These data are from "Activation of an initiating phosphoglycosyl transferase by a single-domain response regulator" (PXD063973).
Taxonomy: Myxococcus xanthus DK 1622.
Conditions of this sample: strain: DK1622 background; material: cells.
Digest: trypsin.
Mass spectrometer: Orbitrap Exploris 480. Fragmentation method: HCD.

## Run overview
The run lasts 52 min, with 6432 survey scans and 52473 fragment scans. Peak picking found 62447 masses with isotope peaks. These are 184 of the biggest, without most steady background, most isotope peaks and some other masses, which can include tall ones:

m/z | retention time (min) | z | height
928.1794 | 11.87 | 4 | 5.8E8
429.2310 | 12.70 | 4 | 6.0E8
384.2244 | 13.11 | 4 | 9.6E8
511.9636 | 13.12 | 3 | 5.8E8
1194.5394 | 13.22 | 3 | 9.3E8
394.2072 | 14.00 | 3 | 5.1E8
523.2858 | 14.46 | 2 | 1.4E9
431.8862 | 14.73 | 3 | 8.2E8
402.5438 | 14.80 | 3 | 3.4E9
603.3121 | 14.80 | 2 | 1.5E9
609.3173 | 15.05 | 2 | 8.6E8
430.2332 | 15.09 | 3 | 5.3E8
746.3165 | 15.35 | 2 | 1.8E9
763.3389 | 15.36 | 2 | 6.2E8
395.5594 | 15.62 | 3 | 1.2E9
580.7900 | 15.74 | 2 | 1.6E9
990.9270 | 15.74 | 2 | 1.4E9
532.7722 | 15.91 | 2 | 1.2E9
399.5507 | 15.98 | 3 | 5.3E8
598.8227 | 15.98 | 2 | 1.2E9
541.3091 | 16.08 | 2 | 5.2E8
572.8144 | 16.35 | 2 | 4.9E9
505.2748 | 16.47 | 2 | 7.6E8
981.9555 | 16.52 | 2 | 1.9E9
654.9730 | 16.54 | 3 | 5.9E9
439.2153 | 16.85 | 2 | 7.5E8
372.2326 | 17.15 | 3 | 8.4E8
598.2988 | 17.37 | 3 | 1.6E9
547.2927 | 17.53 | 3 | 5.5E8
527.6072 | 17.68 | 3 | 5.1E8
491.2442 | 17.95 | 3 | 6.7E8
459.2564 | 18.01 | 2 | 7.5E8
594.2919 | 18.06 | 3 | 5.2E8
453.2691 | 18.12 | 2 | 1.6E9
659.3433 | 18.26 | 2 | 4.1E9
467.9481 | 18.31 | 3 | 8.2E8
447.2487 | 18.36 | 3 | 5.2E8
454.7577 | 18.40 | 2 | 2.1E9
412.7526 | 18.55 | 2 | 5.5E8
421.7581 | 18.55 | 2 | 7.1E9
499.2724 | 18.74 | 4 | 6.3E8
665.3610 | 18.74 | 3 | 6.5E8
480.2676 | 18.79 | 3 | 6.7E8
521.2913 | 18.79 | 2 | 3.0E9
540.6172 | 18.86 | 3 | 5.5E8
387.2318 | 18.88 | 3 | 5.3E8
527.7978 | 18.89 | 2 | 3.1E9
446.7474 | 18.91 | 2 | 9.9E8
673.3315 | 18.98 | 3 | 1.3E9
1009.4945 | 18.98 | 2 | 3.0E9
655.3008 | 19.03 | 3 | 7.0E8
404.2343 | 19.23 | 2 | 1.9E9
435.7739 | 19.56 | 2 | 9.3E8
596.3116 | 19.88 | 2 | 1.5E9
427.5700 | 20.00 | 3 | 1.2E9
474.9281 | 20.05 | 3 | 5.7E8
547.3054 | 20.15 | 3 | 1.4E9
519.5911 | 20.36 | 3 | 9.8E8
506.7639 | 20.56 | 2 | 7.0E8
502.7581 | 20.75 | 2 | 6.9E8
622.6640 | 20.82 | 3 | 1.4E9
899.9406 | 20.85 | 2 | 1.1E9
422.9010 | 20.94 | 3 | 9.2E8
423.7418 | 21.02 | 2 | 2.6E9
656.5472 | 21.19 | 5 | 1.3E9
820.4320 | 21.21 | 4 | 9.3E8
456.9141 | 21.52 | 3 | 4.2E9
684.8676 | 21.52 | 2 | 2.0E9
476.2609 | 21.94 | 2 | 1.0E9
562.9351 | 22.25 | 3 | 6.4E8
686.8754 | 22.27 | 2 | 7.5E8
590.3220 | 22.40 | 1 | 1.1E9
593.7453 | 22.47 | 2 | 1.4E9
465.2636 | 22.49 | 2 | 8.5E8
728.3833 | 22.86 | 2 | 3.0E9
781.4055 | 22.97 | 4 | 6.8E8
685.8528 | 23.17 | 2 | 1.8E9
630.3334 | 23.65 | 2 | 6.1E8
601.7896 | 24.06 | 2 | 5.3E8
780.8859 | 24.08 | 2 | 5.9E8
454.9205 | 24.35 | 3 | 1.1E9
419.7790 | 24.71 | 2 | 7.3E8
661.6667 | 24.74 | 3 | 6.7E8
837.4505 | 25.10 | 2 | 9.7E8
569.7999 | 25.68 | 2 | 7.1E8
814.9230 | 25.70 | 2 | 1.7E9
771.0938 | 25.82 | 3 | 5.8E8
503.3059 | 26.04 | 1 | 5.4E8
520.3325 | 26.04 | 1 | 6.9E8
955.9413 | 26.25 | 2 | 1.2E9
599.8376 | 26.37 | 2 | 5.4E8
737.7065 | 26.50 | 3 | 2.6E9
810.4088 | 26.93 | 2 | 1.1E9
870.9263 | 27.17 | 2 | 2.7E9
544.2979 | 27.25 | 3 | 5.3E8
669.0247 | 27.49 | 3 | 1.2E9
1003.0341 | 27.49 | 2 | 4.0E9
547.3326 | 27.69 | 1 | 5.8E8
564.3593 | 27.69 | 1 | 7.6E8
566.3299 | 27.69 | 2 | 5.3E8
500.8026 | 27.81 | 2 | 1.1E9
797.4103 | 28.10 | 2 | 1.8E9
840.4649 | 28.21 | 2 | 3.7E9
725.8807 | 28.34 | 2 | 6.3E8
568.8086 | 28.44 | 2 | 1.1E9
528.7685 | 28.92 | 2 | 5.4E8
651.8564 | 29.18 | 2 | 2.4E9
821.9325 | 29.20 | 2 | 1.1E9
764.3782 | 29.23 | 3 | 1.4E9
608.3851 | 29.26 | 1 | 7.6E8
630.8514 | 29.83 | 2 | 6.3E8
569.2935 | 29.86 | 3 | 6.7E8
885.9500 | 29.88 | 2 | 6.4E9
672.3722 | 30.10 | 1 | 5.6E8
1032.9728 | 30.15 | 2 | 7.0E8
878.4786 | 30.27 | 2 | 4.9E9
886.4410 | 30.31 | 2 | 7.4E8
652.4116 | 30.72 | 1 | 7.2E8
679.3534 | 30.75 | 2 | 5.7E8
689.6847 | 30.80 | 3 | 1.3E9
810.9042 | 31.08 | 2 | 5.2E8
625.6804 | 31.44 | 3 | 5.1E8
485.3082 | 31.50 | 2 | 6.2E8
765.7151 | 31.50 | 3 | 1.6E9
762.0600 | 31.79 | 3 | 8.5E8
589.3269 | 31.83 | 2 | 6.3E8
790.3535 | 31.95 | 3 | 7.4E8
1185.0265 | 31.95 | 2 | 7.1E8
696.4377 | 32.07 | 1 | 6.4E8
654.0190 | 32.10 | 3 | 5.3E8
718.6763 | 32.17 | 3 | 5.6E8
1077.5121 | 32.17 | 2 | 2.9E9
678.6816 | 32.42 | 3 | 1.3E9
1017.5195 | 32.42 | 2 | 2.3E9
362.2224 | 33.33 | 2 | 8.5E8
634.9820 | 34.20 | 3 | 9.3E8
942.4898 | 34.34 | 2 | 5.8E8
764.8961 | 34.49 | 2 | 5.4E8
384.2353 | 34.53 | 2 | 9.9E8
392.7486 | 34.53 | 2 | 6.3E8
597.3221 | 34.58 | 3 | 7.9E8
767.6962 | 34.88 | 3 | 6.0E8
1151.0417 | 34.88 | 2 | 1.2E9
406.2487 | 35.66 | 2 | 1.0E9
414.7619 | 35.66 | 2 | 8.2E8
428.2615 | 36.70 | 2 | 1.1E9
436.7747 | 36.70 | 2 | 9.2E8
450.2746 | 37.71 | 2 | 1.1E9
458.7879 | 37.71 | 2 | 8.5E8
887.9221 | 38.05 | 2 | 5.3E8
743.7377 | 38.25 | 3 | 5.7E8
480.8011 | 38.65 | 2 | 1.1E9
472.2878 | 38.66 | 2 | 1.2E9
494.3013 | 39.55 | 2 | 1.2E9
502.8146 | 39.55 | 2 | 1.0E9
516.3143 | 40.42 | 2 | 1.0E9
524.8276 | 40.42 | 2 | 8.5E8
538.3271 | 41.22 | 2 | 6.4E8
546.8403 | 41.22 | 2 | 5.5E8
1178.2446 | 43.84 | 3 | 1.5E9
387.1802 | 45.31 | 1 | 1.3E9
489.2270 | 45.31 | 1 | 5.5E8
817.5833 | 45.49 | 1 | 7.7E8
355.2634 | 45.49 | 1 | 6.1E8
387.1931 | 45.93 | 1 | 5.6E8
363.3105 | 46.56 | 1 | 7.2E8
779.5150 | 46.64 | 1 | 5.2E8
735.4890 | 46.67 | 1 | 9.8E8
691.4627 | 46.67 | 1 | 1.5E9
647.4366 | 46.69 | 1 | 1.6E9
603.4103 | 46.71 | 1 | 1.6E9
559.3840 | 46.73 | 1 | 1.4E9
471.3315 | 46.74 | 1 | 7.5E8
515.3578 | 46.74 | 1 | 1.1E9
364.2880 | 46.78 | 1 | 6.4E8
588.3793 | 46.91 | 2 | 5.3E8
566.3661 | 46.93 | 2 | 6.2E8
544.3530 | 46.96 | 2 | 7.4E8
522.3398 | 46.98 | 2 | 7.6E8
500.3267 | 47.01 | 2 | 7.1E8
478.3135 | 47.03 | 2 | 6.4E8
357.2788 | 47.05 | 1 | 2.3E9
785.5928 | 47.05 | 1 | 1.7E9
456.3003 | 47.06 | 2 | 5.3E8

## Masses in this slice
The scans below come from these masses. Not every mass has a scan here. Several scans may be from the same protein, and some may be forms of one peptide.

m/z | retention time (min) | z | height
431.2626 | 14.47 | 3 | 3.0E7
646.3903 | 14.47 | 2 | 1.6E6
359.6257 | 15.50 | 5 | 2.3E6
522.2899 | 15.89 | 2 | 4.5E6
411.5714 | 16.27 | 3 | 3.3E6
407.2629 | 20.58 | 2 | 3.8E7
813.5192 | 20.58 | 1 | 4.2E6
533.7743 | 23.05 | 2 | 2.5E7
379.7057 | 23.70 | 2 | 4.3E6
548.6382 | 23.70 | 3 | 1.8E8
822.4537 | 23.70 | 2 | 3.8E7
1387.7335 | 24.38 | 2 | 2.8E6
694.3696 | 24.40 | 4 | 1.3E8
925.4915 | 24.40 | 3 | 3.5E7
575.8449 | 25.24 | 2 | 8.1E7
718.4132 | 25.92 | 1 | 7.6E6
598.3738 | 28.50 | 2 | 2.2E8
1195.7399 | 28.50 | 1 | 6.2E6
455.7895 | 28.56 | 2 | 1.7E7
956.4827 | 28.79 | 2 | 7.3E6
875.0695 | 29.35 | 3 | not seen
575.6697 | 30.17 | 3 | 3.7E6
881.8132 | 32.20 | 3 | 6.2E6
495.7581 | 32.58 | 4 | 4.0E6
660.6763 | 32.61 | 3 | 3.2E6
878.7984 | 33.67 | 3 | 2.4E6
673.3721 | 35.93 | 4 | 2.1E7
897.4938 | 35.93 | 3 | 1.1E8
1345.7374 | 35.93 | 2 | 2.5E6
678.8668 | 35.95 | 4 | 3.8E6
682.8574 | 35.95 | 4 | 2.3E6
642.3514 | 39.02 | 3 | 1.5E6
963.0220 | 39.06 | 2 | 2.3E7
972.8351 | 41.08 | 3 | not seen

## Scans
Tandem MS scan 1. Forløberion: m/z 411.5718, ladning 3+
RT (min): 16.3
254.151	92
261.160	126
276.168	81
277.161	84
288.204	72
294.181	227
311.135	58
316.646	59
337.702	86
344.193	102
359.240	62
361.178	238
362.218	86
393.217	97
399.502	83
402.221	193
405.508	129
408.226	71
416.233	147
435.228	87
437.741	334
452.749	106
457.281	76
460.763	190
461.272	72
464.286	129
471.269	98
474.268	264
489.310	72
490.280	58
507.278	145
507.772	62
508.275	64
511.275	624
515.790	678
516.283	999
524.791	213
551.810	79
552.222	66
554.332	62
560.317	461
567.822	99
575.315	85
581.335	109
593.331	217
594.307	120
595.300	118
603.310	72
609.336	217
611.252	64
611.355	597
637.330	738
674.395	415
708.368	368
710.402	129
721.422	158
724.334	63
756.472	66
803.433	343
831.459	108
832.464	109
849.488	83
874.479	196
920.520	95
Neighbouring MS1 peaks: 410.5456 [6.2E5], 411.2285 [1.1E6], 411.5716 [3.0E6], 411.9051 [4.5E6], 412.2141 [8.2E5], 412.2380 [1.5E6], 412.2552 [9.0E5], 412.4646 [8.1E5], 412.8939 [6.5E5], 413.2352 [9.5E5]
Fragment annotation: y2 at 294.181, y4 at 464.286, y5 at 593.331, y6 at 721.422, y7 at 849.488, y8 at 920.520, y8^2 at 460.763, y9^2 at 524.791, y10^2 at 581.335, y2-H2O at 276.168, y5-H2O at 575.315, y7-NH3 at 832.464, y9-H2O^2 at 515.790, y9-NH3^2 at 516.283
Leading candidate: AIQAQKEGLFK - 0.99

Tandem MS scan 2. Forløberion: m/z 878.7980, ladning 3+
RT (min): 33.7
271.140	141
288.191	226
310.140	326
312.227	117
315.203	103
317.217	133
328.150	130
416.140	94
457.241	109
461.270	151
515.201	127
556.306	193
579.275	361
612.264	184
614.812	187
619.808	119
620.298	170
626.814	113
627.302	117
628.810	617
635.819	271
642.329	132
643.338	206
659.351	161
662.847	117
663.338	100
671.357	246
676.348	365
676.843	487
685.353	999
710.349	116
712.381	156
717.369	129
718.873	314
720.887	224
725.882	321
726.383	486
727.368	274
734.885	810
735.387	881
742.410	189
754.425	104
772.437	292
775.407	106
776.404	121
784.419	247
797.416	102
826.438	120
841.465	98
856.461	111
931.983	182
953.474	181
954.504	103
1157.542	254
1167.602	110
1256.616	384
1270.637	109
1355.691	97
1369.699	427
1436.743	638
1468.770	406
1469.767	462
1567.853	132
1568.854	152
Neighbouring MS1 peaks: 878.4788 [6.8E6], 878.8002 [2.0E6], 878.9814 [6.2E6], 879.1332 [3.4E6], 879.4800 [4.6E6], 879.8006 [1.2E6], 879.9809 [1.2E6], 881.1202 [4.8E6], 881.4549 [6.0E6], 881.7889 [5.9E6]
Fragment annotation: y3 at 317.217, y5 at 461.270, y6 at 612.264, y9 at 953.474, y11 at 1167.602, y14 at 1436.743, y14^2 at 718.873, y18^2 at 931.983, b3 at 271.140, b7 at 659.351, b8 at 772.437, b16 at 1568.854, b7-NH3 at 642.329, b8-H2O at 754.425
Leading candidate: QAAIFAGLPETVPATTLNKVC(triox)GSGLK - 0.40

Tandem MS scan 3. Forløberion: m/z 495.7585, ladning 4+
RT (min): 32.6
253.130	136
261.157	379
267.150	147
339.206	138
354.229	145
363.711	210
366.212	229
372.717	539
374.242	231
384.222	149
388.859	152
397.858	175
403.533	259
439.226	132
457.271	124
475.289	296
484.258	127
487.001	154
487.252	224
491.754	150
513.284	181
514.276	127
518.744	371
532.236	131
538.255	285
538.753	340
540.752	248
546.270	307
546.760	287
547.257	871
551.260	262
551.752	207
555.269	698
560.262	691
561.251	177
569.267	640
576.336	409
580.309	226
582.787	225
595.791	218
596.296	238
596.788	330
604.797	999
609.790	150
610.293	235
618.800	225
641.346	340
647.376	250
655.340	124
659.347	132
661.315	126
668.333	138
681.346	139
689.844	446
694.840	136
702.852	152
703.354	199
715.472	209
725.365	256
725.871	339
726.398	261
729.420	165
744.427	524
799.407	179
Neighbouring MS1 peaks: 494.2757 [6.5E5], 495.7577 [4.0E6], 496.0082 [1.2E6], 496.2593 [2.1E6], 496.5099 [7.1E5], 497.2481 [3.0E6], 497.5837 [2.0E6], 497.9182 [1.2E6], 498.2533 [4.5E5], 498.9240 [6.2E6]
Fragment annotation: y2 at 261.157, y3 at 374.242, y4 at 475.289, y5 at 576.336, y6 at 647.376, y7 at 744.427, y7^2 at 372.717, y11^2 at 604.797, y13^2 at 689.844, y14^2 at 725.365, b4 at 384.222, b7 at 659.347, y4-H2O at 457.271, y7-H2O^2 at 363.711, y10-H2O^2 at 547.257, y11-H2O^2 at 595.791, y13-NH3^2 at 681.346, b3-H2O at 253.130, b4-H2O at 366.212, b5-H2O at 513.284, b7-H2O at 641.346, int AGLP at 339.206, y11-H2O^2+i at 596.296, y14^2+i at 725.871
Leading candidate: QAAIFAGLPETVPATTLNK + a calcium ion in place of two protons (+37.947 Da) (site open) - 0.90

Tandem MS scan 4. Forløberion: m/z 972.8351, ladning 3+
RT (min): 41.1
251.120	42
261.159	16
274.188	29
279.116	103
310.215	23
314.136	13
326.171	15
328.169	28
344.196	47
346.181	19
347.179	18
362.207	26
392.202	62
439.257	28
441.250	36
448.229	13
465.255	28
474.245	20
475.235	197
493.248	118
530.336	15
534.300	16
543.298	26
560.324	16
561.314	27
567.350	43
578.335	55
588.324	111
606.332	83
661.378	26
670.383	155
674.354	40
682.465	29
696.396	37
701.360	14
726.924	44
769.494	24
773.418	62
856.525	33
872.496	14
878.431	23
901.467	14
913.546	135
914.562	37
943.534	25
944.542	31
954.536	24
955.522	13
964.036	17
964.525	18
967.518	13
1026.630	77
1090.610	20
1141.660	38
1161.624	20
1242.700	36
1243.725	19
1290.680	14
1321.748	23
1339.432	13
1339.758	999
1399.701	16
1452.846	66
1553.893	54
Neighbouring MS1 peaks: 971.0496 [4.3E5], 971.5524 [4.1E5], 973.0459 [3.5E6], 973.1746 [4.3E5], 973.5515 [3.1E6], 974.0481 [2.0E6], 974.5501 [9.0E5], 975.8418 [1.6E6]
Fragment annotation: y4 at 474.245, y6 at 674.354, y7 at 773.418, y8 at 872.496, y9 at 943.534, y10 at 1090.610, y11 at 1161.624, y12 at 1290.680, b13 at 1399.701, b16^2 at 878.431
Leading candidate: KQGISAGDVDLWEINEAFAVVSIANNR - 0.90
Likely also present: FMLTLPTDLGSSPVLVVR, 2+, precursor 973.04. Ions: y2 at 274.188, b2 at 279.116, b3 at 392.202, b4 at 493.248, b5 at 606.332, y6 at 682.465, y7 at 769.494, y8 at 856.525, y9 at 913.546, y10 at 1026.630, y11 at 1141.660, y12 at 1242.700, y13 at 1339.758, y14 at 1452.846, y15 at 1553.893

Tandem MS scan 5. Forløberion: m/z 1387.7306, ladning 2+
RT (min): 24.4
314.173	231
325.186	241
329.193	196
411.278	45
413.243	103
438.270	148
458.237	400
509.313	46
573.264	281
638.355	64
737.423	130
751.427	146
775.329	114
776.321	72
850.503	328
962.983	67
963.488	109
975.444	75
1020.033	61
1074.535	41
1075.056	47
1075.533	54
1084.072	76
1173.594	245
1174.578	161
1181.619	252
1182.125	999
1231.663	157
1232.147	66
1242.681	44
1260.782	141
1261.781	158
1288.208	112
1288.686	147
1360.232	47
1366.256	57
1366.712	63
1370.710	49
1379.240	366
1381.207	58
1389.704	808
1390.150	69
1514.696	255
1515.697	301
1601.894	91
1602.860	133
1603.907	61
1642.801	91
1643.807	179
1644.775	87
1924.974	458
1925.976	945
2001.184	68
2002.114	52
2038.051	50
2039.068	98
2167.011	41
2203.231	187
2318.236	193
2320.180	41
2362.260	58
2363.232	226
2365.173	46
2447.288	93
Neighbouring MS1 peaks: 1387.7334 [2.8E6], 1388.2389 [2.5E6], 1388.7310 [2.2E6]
Fragment annotation: y3 at 329.193, y4 at 458.237, y5 at 573.264, y7 at 775.329, y9 at 975.444, y11 at 1173.594, y14 at 1514.696, y15 at 1642.801, y18 at 1924.974, y18^2 at 962.983, y19 at 2038.051, y22 at 2362.260, y22^2 at 1181.619, b3 at 314.173, b4 at 413.243, b7 at 737.423, b8 at 850.503, b12 at 1260.782, b15 at 1601.894, y20-H2O^2 at 1074.535, y20-NH3^2 at 1075.056, prec-NH3^2 at 1379.240, int PVQ at 325.186, int PVQI at 438.270, y18^2+i at 963.488, b12+i at 1261.781, y14+i at 1515.697, y15+i at 1643.807, y18+i at 1925.976, y19+i at 2039.068
Leading candidate: AEIVPVQIPGKKPEDVVTVSDDEGPR - 0.90

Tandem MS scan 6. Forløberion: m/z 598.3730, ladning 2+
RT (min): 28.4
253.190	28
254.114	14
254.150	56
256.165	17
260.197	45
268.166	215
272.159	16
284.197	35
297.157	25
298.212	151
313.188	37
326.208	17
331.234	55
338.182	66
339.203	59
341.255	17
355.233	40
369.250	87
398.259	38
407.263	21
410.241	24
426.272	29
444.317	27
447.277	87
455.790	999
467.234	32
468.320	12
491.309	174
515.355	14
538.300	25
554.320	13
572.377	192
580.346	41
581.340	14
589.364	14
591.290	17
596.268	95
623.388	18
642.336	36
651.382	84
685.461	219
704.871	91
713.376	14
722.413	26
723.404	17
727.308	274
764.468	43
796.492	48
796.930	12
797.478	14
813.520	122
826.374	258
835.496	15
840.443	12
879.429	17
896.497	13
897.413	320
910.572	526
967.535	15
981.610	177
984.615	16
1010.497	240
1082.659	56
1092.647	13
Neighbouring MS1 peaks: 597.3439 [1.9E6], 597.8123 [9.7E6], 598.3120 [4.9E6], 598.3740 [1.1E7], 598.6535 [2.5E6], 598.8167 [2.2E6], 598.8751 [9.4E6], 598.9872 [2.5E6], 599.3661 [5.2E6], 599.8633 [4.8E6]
Fragment annotation: y2 at 260.197, y3 at 331.234, y4 at 444.317, y5 at 515.355, y6 at 572.377, y7 at 685.461, y8 at 813.520, y8^2 at 407.263, y9 at 910.572, y9^2 at 455.790, y10 at 981.610, y10^2 at 491.309, y11 at 1082.659, y8-NH3 at 796.492, y9-NH3^2 at 447.277, b3-H2O at 268.166, prec-H2O^2 at 589.364, int AIA at 256.165, int APQ at 297.157, int GAIA at 313.188, int PQL at 339.203, int LGAI at 355.233, int APQL at 410.241, int PQLGAI at 580.346
Leading candidate: LTAPQLGAIAIK - 0.99
Likely also present: AILAVMEEYR, 2+, precursor 597.81. Ions: b3 at 298.212, y2 at 338.182, b4 at 369.250, b5 at 468.320, y4 at 596.268, y5 at 727.308, y6 at 826.374, y7 at 897.413, y8 at 1010.497

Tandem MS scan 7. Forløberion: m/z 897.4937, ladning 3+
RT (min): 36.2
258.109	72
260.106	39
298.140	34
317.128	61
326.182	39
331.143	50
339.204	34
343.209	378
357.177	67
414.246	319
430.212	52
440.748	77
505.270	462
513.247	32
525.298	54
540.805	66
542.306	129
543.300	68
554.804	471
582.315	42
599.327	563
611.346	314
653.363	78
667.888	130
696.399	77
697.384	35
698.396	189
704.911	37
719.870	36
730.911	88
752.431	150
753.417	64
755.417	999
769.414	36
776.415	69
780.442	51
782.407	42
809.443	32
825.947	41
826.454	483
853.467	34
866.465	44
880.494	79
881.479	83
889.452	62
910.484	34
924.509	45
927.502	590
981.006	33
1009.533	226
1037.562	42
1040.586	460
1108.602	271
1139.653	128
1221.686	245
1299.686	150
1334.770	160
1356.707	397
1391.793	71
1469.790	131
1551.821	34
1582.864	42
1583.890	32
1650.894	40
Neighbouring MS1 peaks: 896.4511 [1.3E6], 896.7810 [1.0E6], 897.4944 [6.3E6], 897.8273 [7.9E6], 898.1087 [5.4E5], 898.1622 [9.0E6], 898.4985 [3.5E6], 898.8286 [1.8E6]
Fragment annotation: y3 at 343.209, y4 at 414.246, y5 at 542.306, y6 at 599.327, y7 at 698.396, y8 at 755.417, y9 at 826.454, y10 at 927.502, y11 at 1040.586, y12 at 1139.653, y13 at 1299.686, y14 at 1356.707, y15 at 1469.790, y16 at 1582.864, b7 at 653.363, b8 at 752.431, b9 at 880.494, b9^2 at 440.748, b10 at 1009.533, b10^2 at 505.270, b11 at 1108.602, b11^2 at 554.804, b12 at 1221.686, b12^2 at 611.346, b13 at 1334.770, b13^2 at 667.888, b14 at 1391.793, b14^2 at 696.399, b15 at 1551.821, b15^2 at 776.415, b16 at 1650.894, b16^2 at 825.947, y3-NH3 at 326.182, y10-NH3 at 910.484, b4-NH3 at 339.204, b18-NH3^2 at 924.509, int QE at 258.109, int C(cam)V at 260.106, int PEA at 298.140, int GC(cam)V at 317.128, int LGC(cam) at 331.143, int VQE at 357.177, int LGC(cam)V at 430.212
Leading candidate: AGVKPEAVQEVILGC(cam)VLTAGVGQAPAR - 0.99

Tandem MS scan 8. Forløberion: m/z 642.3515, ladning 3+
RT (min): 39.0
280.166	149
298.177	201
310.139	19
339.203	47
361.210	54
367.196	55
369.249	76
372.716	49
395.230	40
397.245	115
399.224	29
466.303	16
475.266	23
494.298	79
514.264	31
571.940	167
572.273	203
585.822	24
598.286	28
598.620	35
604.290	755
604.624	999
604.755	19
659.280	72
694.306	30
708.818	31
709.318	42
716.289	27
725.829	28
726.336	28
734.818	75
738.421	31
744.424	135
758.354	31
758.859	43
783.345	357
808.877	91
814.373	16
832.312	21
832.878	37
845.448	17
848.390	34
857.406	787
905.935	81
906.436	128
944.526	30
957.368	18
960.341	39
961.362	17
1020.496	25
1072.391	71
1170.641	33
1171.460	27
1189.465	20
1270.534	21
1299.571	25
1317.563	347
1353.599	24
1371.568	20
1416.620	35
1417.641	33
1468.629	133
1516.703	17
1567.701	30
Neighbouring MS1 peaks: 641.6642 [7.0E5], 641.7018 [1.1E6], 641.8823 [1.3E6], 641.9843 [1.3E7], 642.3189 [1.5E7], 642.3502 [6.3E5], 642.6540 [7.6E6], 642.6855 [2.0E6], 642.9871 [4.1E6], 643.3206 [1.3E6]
Fragment annotation: y7 at 744.424, y7^2 at 372.716, y11 at 1170.641, y11^2 at 585.822, b4 at 367.196, b5 at 514.264, a4 at 339.203
Leading candidate: (pyro)-QAAIFAGLPETVPATTLNK - 0.90

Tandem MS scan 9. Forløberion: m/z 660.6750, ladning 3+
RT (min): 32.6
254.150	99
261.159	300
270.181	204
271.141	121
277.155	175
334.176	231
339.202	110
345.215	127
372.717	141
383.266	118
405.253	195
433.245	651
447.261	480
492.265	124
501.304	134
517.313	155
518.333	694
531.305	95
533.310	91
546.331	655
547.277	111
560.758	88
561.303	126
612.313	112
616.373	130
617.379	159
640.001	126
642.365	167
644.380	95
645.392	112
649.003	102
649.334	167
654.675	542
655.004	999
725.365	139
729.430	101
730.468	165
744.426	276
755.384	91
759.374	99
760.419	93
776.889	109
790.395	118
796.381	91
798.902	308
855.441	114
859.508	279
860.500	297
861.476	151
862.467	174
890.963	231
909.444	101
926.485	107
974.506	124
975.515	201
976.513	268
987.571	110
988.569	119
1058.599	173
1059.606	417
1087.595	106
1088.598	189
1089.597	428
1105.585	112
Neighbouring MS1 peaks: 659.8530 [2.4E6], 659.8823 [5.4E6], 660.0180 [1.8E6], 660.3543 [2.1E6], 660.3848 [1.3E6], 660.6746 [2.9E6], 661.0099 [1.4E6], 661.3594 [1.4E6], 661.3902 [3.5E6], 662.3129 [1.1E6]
Same neutral mass and time as scan 3, whose y2, y7, y7^2 and y14^2 are here too. So it is probably the same peptide, though this scan can't settle it alone.
Fragment annotation: none
Leading candidate: unknown

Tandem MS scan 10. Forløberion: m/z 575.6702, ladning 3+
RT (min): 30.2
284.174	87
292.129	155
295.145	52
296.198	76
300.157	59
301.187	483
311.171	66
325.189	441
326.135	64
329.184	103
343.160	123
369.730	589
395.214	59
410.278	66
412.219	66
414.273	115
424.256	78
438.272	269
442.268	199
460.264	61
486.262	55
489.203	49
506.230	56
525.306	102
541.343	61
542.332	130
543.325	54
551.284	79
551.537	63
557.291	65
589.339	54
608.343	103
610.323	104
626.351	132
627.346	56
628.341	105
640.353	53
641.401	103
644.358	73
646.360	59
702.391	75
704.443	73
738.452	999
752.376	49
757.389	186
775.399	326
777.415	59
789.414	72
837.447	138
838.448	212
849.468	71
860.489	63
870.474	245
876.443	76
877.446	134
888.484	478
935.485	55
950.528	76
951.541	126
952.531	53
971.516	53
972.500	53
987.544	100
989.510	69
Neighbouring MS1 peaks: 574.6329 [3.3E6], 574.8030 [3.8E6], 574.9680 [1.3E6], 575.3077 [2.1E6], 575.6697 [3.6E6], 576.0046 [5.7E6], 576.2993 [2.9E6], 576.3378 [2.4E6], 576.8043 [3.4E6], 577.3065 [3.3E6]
Fragment annotation: y3 at 301.187, y4 at 414.273, y5 at 542.332, y6 at 641.401, y7 at 738.452, y7^2 at 369.730, b3 at 300.157, b6 at 646.360, b7 at 775.399, b8 at 888.484, b9 at 987.544, y5-NH3 at 525.306, b6-H2O at 628.341, b7-H2O at 757.389, b8-H2O at 870.474, a8 at 860.489, int VPV at 296.198, int KAE-H2O at 311.171, int PVQ at 325.189, int KAE at 329.184, int VPVQ at 424.256, int PVQI at 438.272, int KAEI at 442.268
Leading candidate: EGLFKAEIVPVQIPGK - 0.99

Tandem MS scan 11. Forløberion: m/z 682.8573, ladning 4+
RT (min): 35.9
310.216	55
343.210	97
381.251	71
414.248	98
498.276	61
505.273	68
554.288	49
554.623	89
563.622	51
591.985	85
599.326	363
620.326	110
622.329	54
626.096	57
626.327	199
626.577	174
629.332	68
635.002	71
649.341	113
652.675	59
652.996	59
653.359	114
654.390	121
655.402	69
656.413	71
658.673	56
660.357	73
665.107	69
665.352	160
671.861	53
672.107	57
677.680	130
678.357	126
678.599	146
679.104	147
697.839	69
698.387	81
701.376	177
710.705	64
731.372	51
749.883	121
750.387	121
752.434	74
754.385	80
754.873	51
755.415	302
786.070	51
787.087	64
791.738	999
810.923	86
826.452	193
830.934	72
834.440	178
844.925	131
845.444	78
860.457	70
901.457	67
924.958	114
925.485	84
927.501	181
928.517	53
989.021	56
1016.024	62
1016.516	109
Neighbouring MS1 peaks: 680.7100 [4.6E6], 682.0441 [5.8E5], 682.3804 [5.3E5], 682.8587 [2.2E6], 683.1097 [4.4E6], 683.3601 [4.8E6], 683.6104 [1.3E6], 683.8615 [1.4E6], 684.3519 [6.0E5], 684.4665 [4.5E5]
Fragment annotation: none
Leading candidate: no confident match

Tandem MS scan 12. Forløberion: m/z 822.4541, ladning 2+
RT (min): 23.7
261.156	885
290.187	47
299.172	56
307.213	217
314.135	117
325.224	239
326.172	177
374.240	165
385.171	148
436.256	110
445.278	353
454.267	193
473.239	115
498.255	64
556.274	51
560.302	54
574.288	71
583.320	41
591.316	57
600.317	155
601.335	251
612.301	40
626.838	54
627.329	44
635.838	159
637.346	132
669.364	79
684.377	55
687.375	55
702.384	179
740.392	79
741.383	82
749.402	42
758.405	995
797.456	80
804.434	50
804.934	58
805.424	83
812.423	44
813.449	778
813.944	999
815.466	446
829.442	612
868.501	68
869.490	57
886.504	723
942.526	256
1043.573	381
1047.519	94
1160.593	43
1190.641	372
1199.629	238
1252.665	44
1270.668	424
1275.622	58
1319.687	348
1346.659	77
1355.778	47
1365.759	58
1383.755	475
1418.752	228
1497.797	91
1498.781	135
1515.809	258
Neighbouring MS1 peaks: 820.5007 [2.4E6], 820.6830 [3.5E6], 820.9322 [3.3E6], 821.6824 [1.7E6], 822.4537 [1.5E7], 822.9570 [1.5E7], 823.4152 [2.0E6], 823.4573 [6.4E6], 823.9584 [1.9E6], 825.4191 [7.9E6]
Fragment annotation: y2 at 261.156, y3 at 374.240, y4 at 445.278, y5 at 560.302, y7 at 758.405, y8 at 829.442, y9 at 942.526, y10 at 1043.573, y11 at 1190.641, y12 at 1319.687, y13 at 1418.752, y14 at 1515.809, b3 at 325.224, b4 at 454.267, b5 at 601.335, b6 at 702.384, b7 at 815.466, b8 at 886.504, b11 at 1199.629, b11^2 at 600.317, b12 at 1270.668, b12^2 at 635.838, b13 at 1383.755, b14 at 1497.797, b14^2 at 749.402, y7-H2O at 740.392, y7-NH3 at 741.383, y8-NH3 at 812.423, y14-NH3 at 1498.781, b3-H2O at 307.213, b4-H2O at 436.256, b5-H2O at 583.320, b6-H2O at 684.377, b7-H2O at 797.456, b8-H2O at 868.501, b11-H2O^2 at 591.316, b12-H2O at 1252.665, b12-H2O^2 at 626.838, b12-NH3^2 at 627.329, prec-H2O^2 at 813.449, prec-NH3^2 at 813.944, int AIN at 299.172, int PTD at 314.135, int PVE at 326.172, int APTD at 385.171, int PVEF at 473.239, int PTDAI at 498.255, int PVEFT at 574.288, int PTDAIN at 612.301, int PVEFTI at 687.375
Leading candidate: KPVEFTIAPTDAINK - 0.99

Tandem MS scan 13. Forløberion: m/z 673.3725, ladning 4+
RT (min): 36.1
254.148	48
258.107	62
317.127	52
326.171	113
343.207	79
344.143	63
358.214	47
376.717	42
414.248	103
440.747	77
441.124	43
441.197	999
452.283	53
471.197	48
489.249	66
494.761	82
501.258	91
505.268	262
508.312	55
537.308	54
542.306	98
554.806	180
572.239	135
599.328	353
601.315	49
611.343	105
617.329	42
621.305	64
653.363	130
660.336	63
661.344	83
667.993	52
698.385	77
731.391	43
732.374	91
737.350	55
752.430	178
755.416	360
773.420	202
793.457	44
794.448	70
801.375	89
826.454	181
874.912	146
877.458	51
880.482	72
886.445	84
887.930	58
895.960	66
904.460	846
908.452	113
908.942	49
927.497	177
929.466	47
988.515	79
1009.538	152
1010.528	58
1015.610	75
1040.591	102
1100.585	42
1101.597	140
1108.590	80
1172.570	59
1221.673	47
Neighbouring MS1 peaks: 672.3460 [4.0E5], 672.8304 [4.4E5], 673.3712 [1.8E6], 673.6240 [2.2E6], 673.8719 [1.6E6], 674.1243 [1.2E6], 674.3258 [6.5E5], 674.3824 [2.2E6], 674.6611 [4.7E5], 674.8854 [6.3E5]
Same neutral mass as scan 7, in a different charge state and at about the same time. Recurring here: that scan's y4, y5, y6, y7, y8, y9, y10 and y11.
Fragment annotation: y3 at 343.207, y4 at 414.248, y5 at 542.306, y6 at 599.328, y7 at 698.385, y8 at 755.416, y9 at 826.454, y10 at 927.497, y11 at 1040.591, b7 at 653.363, b8 at 752.430, b8^2 at 376.717, b9 at 880.482, b9^2 at 440.747, b10 at 1009.538, b10^2 at 505.268, b11 at 1108.590, b11^2 at 554.806, b12 at 1221.673, b12^2 at 611.343, b20-NH3^2 at 988.515, int GC(cam)V at 317.127
Leading candidate: AGVKPEAVQEVILGC(cam)VLTAGVGQAPAR - 0.99

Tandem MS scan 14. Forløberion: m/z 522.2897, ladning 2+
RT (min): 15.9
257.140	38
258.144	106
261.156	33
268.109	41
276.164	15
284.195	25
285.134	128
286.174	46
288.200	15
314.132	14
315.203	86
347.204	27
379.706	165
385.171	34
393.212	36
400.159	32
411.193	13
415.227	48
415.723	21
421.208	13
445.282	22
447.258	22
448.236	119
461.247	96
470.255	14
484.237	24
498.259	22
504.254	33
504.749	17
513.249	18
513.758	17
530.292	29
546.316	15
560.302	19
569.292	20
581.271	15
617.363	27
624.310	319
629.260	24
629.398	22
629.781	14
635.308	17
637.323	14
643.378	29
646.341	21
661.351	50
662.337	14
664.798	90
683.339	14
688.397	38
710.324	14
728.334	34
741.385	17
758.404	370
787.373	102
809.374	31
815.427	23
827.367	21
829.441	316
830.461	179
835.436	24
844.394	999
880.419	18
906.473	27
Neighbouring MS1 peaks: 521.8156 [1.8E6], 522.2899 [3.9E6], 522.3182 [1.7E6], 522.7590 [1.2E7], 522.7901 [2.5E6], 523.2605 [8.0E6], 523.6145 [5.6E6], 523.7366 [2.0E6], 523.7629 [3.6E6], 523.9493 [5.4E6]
Relative to scan 12, the neutral mass is about 600.33 Da lighter. The peaks in common include that scan's y2, y5, y7 and y8. Shifted by that mass: scan 12's b8 to 286.174 (b3 here).
Fragment annotation: y2 at 261.156, y5 at 560.302, y6 at 661.351, y7 at 758.404, y7^2 at 379.706, y8 at 829.441, y8^2 at 415.227, b3 at 286.174, int PTD at 314.132, int APTD at 385.171, int PTDAI at 498.259
Leading candidate: TIAPTDAINK - 0.99

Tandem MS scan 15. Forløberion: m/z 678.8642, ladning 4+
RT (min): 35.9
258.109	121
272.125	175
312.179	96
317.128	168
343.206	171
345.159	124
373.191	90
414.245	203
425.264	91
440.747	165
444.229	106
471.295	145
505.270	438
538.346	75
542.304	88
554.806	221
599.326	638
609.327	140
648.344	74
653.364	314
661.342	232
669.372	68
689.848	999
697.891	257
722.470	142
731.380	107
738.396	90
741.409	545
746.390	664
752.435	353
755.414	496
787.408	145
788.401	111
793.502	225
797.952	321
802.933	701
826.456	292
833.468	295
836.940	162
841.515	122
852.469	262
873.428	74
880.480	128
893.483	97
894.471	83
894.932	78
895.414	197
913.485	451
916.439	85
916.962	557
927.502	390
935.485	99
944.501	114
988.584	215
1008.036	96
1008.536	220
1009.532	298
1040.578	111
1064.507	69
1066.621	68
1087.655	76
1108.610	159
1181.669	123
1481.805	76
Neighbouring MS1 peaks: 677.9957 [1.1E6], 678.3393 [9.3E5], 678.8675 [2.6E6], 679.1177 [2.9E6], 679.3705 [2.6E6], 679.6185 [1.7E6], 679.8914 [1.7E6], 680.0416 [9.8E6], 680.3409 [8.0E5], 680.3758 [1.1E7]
Fragment annotation: none
Leading candidate: unidentified

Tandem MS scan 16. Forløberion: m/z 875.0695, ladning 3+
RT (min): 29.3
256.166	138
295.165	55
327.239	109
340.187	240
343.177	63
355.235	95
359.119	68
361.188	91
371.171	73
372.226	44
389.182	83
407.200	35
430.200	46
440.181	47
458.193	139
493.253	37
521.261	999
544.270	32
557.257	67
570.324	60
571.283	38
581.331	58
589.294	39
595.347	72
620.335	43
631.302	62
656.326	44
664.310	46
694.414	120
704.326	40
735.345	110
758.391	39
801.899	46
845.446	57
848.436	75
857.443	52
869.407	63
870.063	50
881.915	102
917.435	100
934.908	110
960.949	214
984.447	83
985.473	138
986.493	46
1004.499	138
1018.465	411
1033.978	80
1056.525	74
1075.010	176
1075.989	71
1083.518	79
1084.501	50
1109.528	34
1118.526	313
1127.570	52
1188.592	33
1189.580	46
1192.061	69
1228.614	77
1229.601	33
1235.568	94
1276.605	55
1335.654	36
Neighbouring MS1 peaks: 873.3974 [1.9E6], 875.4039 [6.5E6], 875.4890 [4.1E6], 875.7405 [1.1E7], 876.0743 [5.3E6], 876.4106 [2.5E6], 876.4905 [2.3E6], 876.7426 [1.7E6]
Fragment annotation: y3 at 407.200, y4 at 544.270, y5 at 631.302, y8 at 1004.499, y10 at 1189.580, y11 at 1276.605, y12^2 at 704.326, y17^2 at 934.908, y18^2 at 984.447, y19^2 at 1033.978, y20^2 at 1083.518, b4 at 359.119, b5 at 458.193, b6 at 557.257, b7 at 656.326, y8-H2O at 986.493, y20-NH3^2 at 1075.010, b5-H2O at 440.181, prec-NH3^3 at 869.407, int VVG at 256.166, int VVVG at 355.235
Leading candidate: GDADVVVVGGMESMSNAPYISHTMR - 0.99

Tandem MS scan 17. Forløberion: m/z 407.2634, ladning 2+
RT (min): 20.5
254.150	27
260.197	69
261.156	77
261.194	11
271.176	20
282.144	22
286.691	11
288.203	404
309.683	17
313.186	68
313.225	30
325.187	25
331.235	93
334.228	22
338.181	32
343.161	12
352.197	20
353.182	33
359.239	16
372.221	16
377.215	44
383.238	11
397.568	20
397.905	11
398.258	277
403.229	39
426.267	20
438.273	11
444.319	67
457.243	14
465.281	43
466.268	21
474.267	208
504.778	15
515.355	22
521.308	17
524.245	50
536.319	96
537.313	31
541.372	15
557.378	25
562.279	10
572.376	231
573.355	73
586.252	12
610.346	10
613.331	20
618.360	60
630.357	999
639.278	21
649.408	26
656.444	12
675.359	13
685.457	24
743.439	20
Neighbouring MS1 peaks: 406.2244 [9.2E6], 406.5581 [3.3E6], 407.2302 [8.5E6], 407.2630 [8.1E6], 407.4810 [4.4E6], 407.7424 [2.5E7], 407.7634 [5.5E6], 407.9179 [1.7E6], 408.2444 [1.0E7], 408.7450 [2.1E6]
Against scan 6, this peptide measures about 382.22 Da lighter. Shared peaks include that scan's y2, y3, y4, y5, y6 and y7.
Fragment annotation: y2 at 260.197, y3 at 331.235, y4 at 444.319, y5 at 515.355, y6 at 572.376, y6^2 at 286.691, y7 at 685.457, y3-H2O at 313.225, b3-NH3 at 282.144, b4-H2O at 352.197, b4-NH3 at 353.182, b5-H2O at 465.281, b5-NH3 at 466.268, b6-H2O at 536.319, b7-H2O at 649.408, a3 at 271.176, prec-H2O^2 at 398.258, int GAIA at 313.186
Leading candidate: QLGAIAIK - 0.99

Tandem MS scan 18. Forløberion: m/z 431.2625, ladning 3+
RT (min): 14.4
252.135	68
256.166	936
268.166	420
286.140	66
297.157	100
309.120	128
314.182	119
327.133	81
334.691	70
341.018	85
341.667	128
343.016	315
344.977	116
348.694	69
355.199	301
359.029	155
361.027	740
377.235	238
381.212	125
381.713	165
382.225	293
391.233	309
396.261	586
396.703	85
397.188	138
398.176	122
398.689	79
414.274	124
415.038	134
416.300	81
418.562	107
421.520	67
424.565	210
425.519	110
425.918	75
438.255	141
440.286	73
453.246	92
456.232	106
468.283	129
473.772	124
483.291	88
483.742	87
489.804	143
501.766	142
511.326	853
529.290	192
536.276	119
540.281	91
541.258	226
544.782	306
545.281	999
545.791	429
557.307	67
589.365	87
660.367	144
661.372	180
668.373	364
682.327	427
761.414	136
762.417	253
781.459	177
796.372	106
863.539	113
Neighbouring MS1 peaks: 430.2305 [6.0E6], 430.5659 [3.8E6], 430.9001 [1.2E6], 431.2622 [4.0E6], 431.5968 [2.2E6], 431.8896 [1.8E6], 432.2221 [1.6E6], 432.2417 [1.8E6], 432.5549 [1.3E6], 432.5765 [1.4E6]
Fragment annotation: y4 at 414.274, y5 at 511.326, y5^2 at 256.166, y9^2 at 489.804, y11^2 at 589.365, b3 at 314.182, b5 at 540.281, b6 at 668.373, b6^2 at 334.691, b7 at 781.459, b7^2 at 391.233, y4-H2O at 396.261, y8-H2O at 863.539, b3-NH3 at 297.157, b7-H2O^2 at 382.225, int IPG at 268.166, int KPE at 355.199, int PEKI at 468.283, int KPEK at 483.291
Leading candidate: NAKPEKIPGLKP - 0.99

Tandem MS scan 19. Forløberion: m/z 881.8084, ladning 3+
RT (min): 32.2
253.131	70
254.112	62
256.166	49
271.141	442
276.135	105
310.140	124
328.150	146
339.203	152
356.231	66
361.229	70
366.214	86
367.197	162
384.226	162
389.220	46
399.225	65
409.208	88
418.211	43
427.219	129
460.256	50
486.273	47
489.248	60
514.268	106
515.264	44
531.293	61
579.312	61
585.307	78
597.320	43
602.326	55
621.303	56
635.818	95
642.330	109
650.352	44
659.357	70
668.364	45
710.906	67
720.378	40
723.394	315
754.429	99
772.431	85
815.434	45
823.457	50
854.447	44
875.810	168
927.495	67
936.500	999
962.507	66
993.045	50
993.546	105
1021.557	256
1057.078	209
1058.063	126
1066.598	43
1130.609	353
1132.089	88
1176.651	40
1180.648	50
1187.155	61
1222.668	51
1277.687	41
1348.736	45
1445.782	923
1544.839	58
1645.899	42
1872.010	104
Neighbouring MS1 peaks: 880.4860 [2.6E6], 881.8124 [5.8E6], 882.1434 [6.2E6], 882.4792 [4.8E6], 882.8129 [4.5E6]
Against scan 3, the neutral mass is about 663.40 Da heavier. Recurring here: that scan's b4 and b7. Shifted by that mass, divided by the ion's charge: that scan's y11^2 to 936.500 (y18^2 here), y13^2 to 1021.557 (y20^2 here), y14^2 to 1057.078 (y21^2 here).
Fragment annotation: y6 at 621.303, y7 at 720.378, y9 at 962.507, y11 at 1176.651, y12 at 1277.687, y13 at 1348.736, y14 at 1445.782, y14^2 at 723.394, y15 at 1544.839, y16 at 1645.899, y16^2 at 823.457, y18 at 1872.010, y18^2 at 936.500, y19^2 at 993.045, y20^2 at 1021.557, y21^2 at 1057.078, y22^2 at 1130.609, y23^2 at 1187.155, y24^2 at 1222.668, b3 at 271.141, b4 at 384.226, b5 at 531.293, b6 at 602.326, b7 at 659.357, b8 at 772.431, y18-H2O^2 at 927.495, b3-H2O at 253.131, b3-NH3 at 254.112, b4-H2O at 366.214, b4-NH3 at 367.197, b5-NH3 at 514.268, b6-NH3 at 585.307, b7-NH3 at 642.330, b8-H2O at 754.429, b12-H2O at 1180.648, a4 at 356.231, prec-H2O^3 at 875.810, int AAI at 256.166, int FAG at 276.135, int PET-H2O at 310.140, int PET at 328.150, int AGLP at 339.203, int IFAG at 389.220, int PETV at 427.219, y19^2+i at 993.546
Leading candidate: QAAIFAGLPETVPATTLNKVC(cam)GSGLK - 0.99

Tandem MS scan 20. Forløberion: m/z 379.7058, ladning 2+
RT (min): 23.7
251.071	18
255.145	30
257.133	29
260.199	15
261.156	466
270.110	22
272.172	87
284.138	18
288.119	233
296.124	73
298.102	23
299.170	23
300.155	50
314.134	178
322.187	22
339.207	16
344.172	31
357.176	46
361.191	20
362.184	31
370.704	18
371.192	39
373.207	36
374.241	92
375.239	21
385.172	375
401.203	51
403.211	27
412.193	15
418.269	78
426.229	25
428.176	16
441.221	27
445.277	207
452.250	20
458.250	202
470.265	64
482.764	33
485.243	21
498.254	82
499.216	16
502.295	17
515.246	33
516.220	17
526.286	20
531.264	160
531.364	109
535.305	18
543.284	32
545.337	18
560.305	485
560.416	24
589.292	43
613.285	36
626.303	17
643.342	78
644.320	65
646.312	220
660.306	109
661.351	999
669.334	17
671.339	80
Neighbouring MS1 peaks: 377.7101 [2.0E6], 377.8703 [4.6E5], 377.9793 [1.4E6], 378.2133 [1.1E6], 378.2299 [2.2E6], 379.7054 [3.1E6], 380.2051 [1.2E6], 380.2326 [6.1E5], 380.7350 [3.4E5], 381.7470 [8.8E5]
Against scan 14, this peptide measures about 285.17 Da lighter. Recurring here: scan 14's y2, y5 and y6.
Fragment annotation: y2 at 261.156, y3 at 374.241, y4 at 445.277, y5 at 560.305, y6 at 661.351, b3 at 314.134, b4 at 385.172, b5 at 498.254, y6-H2O at 643.342, y6-NH3 at 644.320, b3-H2O at 296.124, a4 at 357.176, prec-H2O^2 at 370.704, prec-NH3^2 at 371.192, int TDA-H2O at 270.110, int TDA at 288.119, int AIN at 299.170, int DAI at 300.155, int TDAI at 401.203
Leading candidate: PTDAINK - 0.98

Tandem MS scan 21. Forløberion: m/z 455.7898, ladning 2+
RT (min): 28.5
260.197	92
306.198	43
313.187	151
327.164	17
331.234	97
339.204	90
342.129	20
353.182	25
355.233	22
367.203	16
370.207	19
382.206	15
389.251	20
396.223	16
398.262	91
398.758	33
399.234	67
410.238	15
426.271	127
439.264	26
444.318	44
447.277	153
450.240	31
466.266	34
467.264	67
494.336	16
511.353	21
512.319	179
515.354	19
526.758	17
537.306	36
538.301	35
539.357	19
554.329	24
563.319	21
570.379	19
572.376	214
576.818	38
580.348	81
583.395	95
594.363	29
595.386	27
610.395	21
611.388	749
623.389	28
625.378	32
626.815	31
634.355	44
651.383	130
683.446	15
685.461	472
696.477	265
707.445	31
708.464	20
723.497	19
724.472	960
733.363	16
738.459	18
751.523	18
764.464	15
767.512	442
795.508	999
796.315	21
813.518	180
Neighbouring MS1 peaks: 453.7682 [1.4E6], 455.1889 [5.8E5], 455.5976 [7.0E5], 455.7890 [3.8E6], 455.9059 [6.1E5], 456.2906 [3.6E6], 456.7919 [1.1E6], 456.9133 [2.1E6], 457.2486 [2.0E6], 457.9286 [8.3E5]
Relative to scan 17, this peptide measures about 97.05 Da heavier. Recurring here: scan 17's y2, y3, y4, y5, y6 and y7.
Fragment annotation: y2 at 260.197, y3 at 331.234, y4 at 444.318, y5 at 515.354, y6 at 572.376, y7 at 685.461, y8 at 813.518, b3 at 339.204, b4 at 396.223, b5 at 467.264, b6 at 580.348, b7 at 651.383, b8 at 764.464, b6-NH3 at 563.319, b7-NH3 at 634.355, a5 at 439.264, a7 at 623.389, prec-NH3^2 at 447.277, int GAIA at 313.187, int LGAI at 355.233, int QLGA at 370.207
Leading candidate: PQLGAIAIK - 0.99

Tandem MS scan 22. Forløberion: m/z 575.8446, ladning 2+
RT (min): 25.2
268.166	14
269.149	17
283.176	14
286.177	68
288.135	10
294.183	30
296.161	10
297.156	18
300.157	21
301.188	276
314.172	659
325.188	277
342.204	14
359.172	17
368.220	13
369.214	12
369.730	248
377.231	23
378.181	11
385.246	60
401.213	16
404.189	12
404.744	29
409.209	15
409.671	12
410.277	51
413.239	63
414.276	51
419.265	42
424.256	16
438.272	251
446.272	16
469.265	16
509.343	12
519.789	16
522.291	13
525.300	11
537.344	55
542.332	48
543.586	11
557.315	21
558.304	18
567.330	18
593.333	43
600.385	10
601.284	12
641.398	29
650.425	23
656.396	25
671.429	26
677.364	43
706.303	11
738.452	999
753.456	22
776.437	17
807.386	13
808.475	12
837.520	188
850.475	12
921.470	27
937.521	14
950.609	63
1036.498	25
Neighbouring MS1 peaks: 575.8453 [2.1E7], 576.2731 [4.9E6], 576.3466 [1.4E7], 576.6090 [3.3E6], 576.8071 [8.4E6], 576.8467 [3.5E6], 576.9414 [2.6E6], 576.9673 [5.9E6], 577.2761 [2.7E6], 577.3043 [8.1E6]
Compared with scan 10, the neutral mass is about 574.31 Da lighter. Recurring here: scan 10's y3, y4, y5, y6, y7 and y7^2. Moved by the same mass: scan 10's b8 to 314.172 (b3 here), b9 to 413.239 (b4 here).
Fragment annotation: y3 at 301.188, y4 at 414.276, y5 at 542.332, y6 at 641.398, y7 at 738.452, y7^2 at 369.730, y8 at 837.520, y8^2 at 419.265, y9 at 950.609, b3 at 314.172, b4 at 413.239, y3-H2O at 283.176, y5-NH3 at 525.300, b3-H2O at 296.161, a3 at 286.177, a4 at 385.246, prec-NH3^2 at 567.330, int IPG at 268.166, int PVQ at 325.188, int EIV at 342.204, int VPVQ at 424.256, int PVQI at 438.272
Leading candidate: AEIVPVQIPGK - 0.99

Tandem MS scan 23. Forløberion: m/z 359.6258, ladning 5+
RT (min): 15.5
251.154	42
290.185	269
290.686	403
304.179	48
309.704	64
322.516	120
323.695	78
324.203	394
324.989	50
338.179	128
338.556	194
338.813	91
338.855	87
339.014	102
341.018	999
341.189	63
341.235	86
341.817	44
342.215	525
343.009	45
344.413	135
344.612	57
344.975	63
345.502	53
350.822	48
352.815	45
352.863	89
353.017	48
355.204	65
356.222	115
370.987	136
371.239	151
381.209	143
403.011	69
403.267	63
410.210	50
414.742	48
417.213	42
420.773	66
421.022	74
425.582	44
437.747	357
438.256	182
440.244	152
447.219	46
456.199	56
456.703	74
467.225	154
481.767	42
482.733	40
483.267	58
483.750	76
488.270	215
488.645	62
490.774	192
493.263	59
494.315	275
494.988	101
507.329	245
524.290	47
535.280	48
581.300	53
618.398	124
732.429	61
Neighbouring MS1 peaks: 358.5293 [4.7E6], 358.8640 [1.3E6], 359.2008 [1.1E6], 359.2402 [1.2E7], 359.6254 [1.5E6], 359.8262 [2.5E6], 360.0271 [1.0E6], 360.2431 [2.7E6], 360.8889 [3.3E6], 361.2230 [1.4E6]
Fragment annotation: y5 at 618.398, y5^2 at 309.704, y9^2 at 507.329, y9^3 at 338.556, y13^3 at 494.315, prec-NH3^5 at 356.222
Leading candidate: NAKPEKIPGLKPVFKK - 0.60

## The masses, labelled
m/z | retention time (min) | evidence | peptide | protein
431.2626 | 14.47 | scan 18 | NAKPEKIPGLKP | acetyl-CoA C-acetyltransferase (Q1D5V0)
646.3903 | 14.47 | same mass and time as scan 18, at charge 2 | NAKPEKIPGLKP | acetyl-CoA C-acetyltransferase (Q1D5V0)
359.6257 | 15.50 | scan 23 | NAKPEKIPGLKPVFKK (uncertain) | acetyl-CoA C-acetyltransferase (Q1D5V0), if the peptide is right
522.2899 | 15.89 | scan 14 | TIAPTDAINK | acetyl-CoA C-acetyltransferase (Q1D5V0)
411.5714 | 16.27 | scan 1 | AIQAQKEGLFK | acetyl-CoA C-acetyltransferase (Q1D5V0)
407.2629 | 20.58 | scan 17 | QLGAIAIK | acetyl-CoA C-acetyltransferase (Q1D5V0)
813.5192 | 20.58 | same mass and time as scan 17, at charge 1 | QLGAIAIK | acetyl-CoA C-acetyltransferase (Q1D5V0)
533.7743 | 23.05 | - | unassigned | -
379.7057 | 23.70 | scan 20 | PTDAINK | acetyl-CoA C-acetyltransferase (Q1D5V0)
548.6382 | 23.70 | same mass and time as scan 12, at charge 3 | KPVEFTIAPTDAINK | acetyl-CoA C-acetyltransferase (Q1D5V0)
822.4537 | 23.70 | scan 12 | KPVEFTIAPTDAINK | acetyl-CoA C-acetyltransferase (Q1D5V0)
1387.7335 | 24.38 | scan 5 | AEIVPVQIPGKKPEDVVTVSDDEGPR | acetyl-CoA C-acetyltransferase (Q1D5V0)
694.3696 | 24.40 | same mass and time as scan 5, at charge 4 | AEIVPVQIPGKKPEDVVTVSDDEGPR | acetyl-CoA C-acetyltransferase (Q1D5V0)
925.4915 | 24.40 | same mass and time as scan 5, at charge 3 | AEIVPVQIPGKKPEDVVTVSDDEGPR | acetyl-CoA C-acetyltransferase (Q1D5V0)
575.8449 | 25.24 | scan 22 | AEIVPVQIPGK | acetyl-CoA C-acetyltransferase (Q1D5V0)
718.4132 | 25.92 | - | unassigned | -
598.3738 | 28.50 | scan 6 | LTAPQLGAIAIK | acetyl-CoA C-acetyltransferase (Q1D5V0)
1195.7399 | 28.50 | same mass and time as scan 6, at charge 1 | LTAPQLGAIAIK | acetyl-CoA C-acetyltransferase (Q1D5V0)
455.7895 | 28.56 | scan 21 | PQLGAIAIK | acetyl-CoA C-acetyltransferase (Q1D5V0)
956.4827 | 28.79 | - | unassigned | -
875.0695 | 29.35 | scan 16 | GDADVVVVGGMESMSNAPYISHTMR | acetyl-CoA C-acetyltransferase (Q1D5V0)
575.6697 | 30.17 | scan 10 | EGLFKAEIVPVQIPGK | acetyl-CoA C-acetyltransferase (Q1D5V0)
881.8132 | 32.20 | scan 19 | QAAIFAGLPETVPATTLNKVC(cam)GSGLK | acetyl-CoA C-acetyltransferase (Q1D5V0)
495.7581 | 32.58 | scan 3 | QAAIFAGLPETVPATTLNK and a calcium ion in place of two protons (+37.947 Da), position not fixed by the fragments | acetyl-CoA C-acetyltransferase (Q1D5V0)
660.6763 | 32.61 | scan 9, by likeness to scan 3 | QAAIFAGLPETVPATTLNK with a calcium ion in place of two protons (+37.947 Da) (unlocalised) | acetyl-CoA C-acetyltransferase (Q1D5V0)
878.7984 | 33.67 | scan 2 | QAAIFAGLPETVPATTLNKVC(triox)GSGLK (only a guess) | acetyl-CoA C-acetyltransferase (Q1D5V0), if the peptide is right
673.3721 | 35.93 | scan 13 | AGVKPEAVQEVILGC(cam)VLTAGVGQAPAR | acetyl-CoA C-acetyltransferase (Q1D5V0)
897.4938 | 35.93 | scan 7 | AGVKPEAVQEVILGC(cam)VLTAGVGQAPAR | acetyl-CoA C-acetyltransferase (Q1D5V0)
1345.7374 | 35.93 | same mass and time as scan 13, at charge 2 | AGVKPEAVQEVILGC(cam)VLTAGVGQAPAR | acetyl-CoA C-acetyltransferase (Q1D5V0)
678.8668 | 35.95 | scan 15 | unassigned | -
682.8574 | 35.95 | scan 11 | unassigned | -
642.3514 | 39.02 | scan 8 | (pyro)-QAAIFAGLPETVPATTLNK | acetyl-CoA C-acetyltransferase (Q1D5V0)
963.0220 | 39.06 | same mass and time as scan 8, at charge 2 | (pyro)-QAAIFAGLPETVPATTLNK | acetyl-CoA C-acetyltransferase (Q1D5V0)
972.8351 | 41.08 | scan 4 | KQGISAGDVDLWEINEAFAVVSIANNR | acetyl-CoA C-acetyltransferase (Q1D5V0)

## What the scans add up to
- Scans 1, 3, 4, 5, 6, 7, 8, 10, 12, 13, 14, 16, 17, 18, 19, 20, 21 and 22: 16 peptides of acetyl-CoA C-acetyltransferase (MXAN_3791, Q1D5V0). These scans cover residues 25-36, 42-94, 106-130, 187-235, 286-300 and 304-330 of its 393 residues. Scans 2 and 23 may belong here too.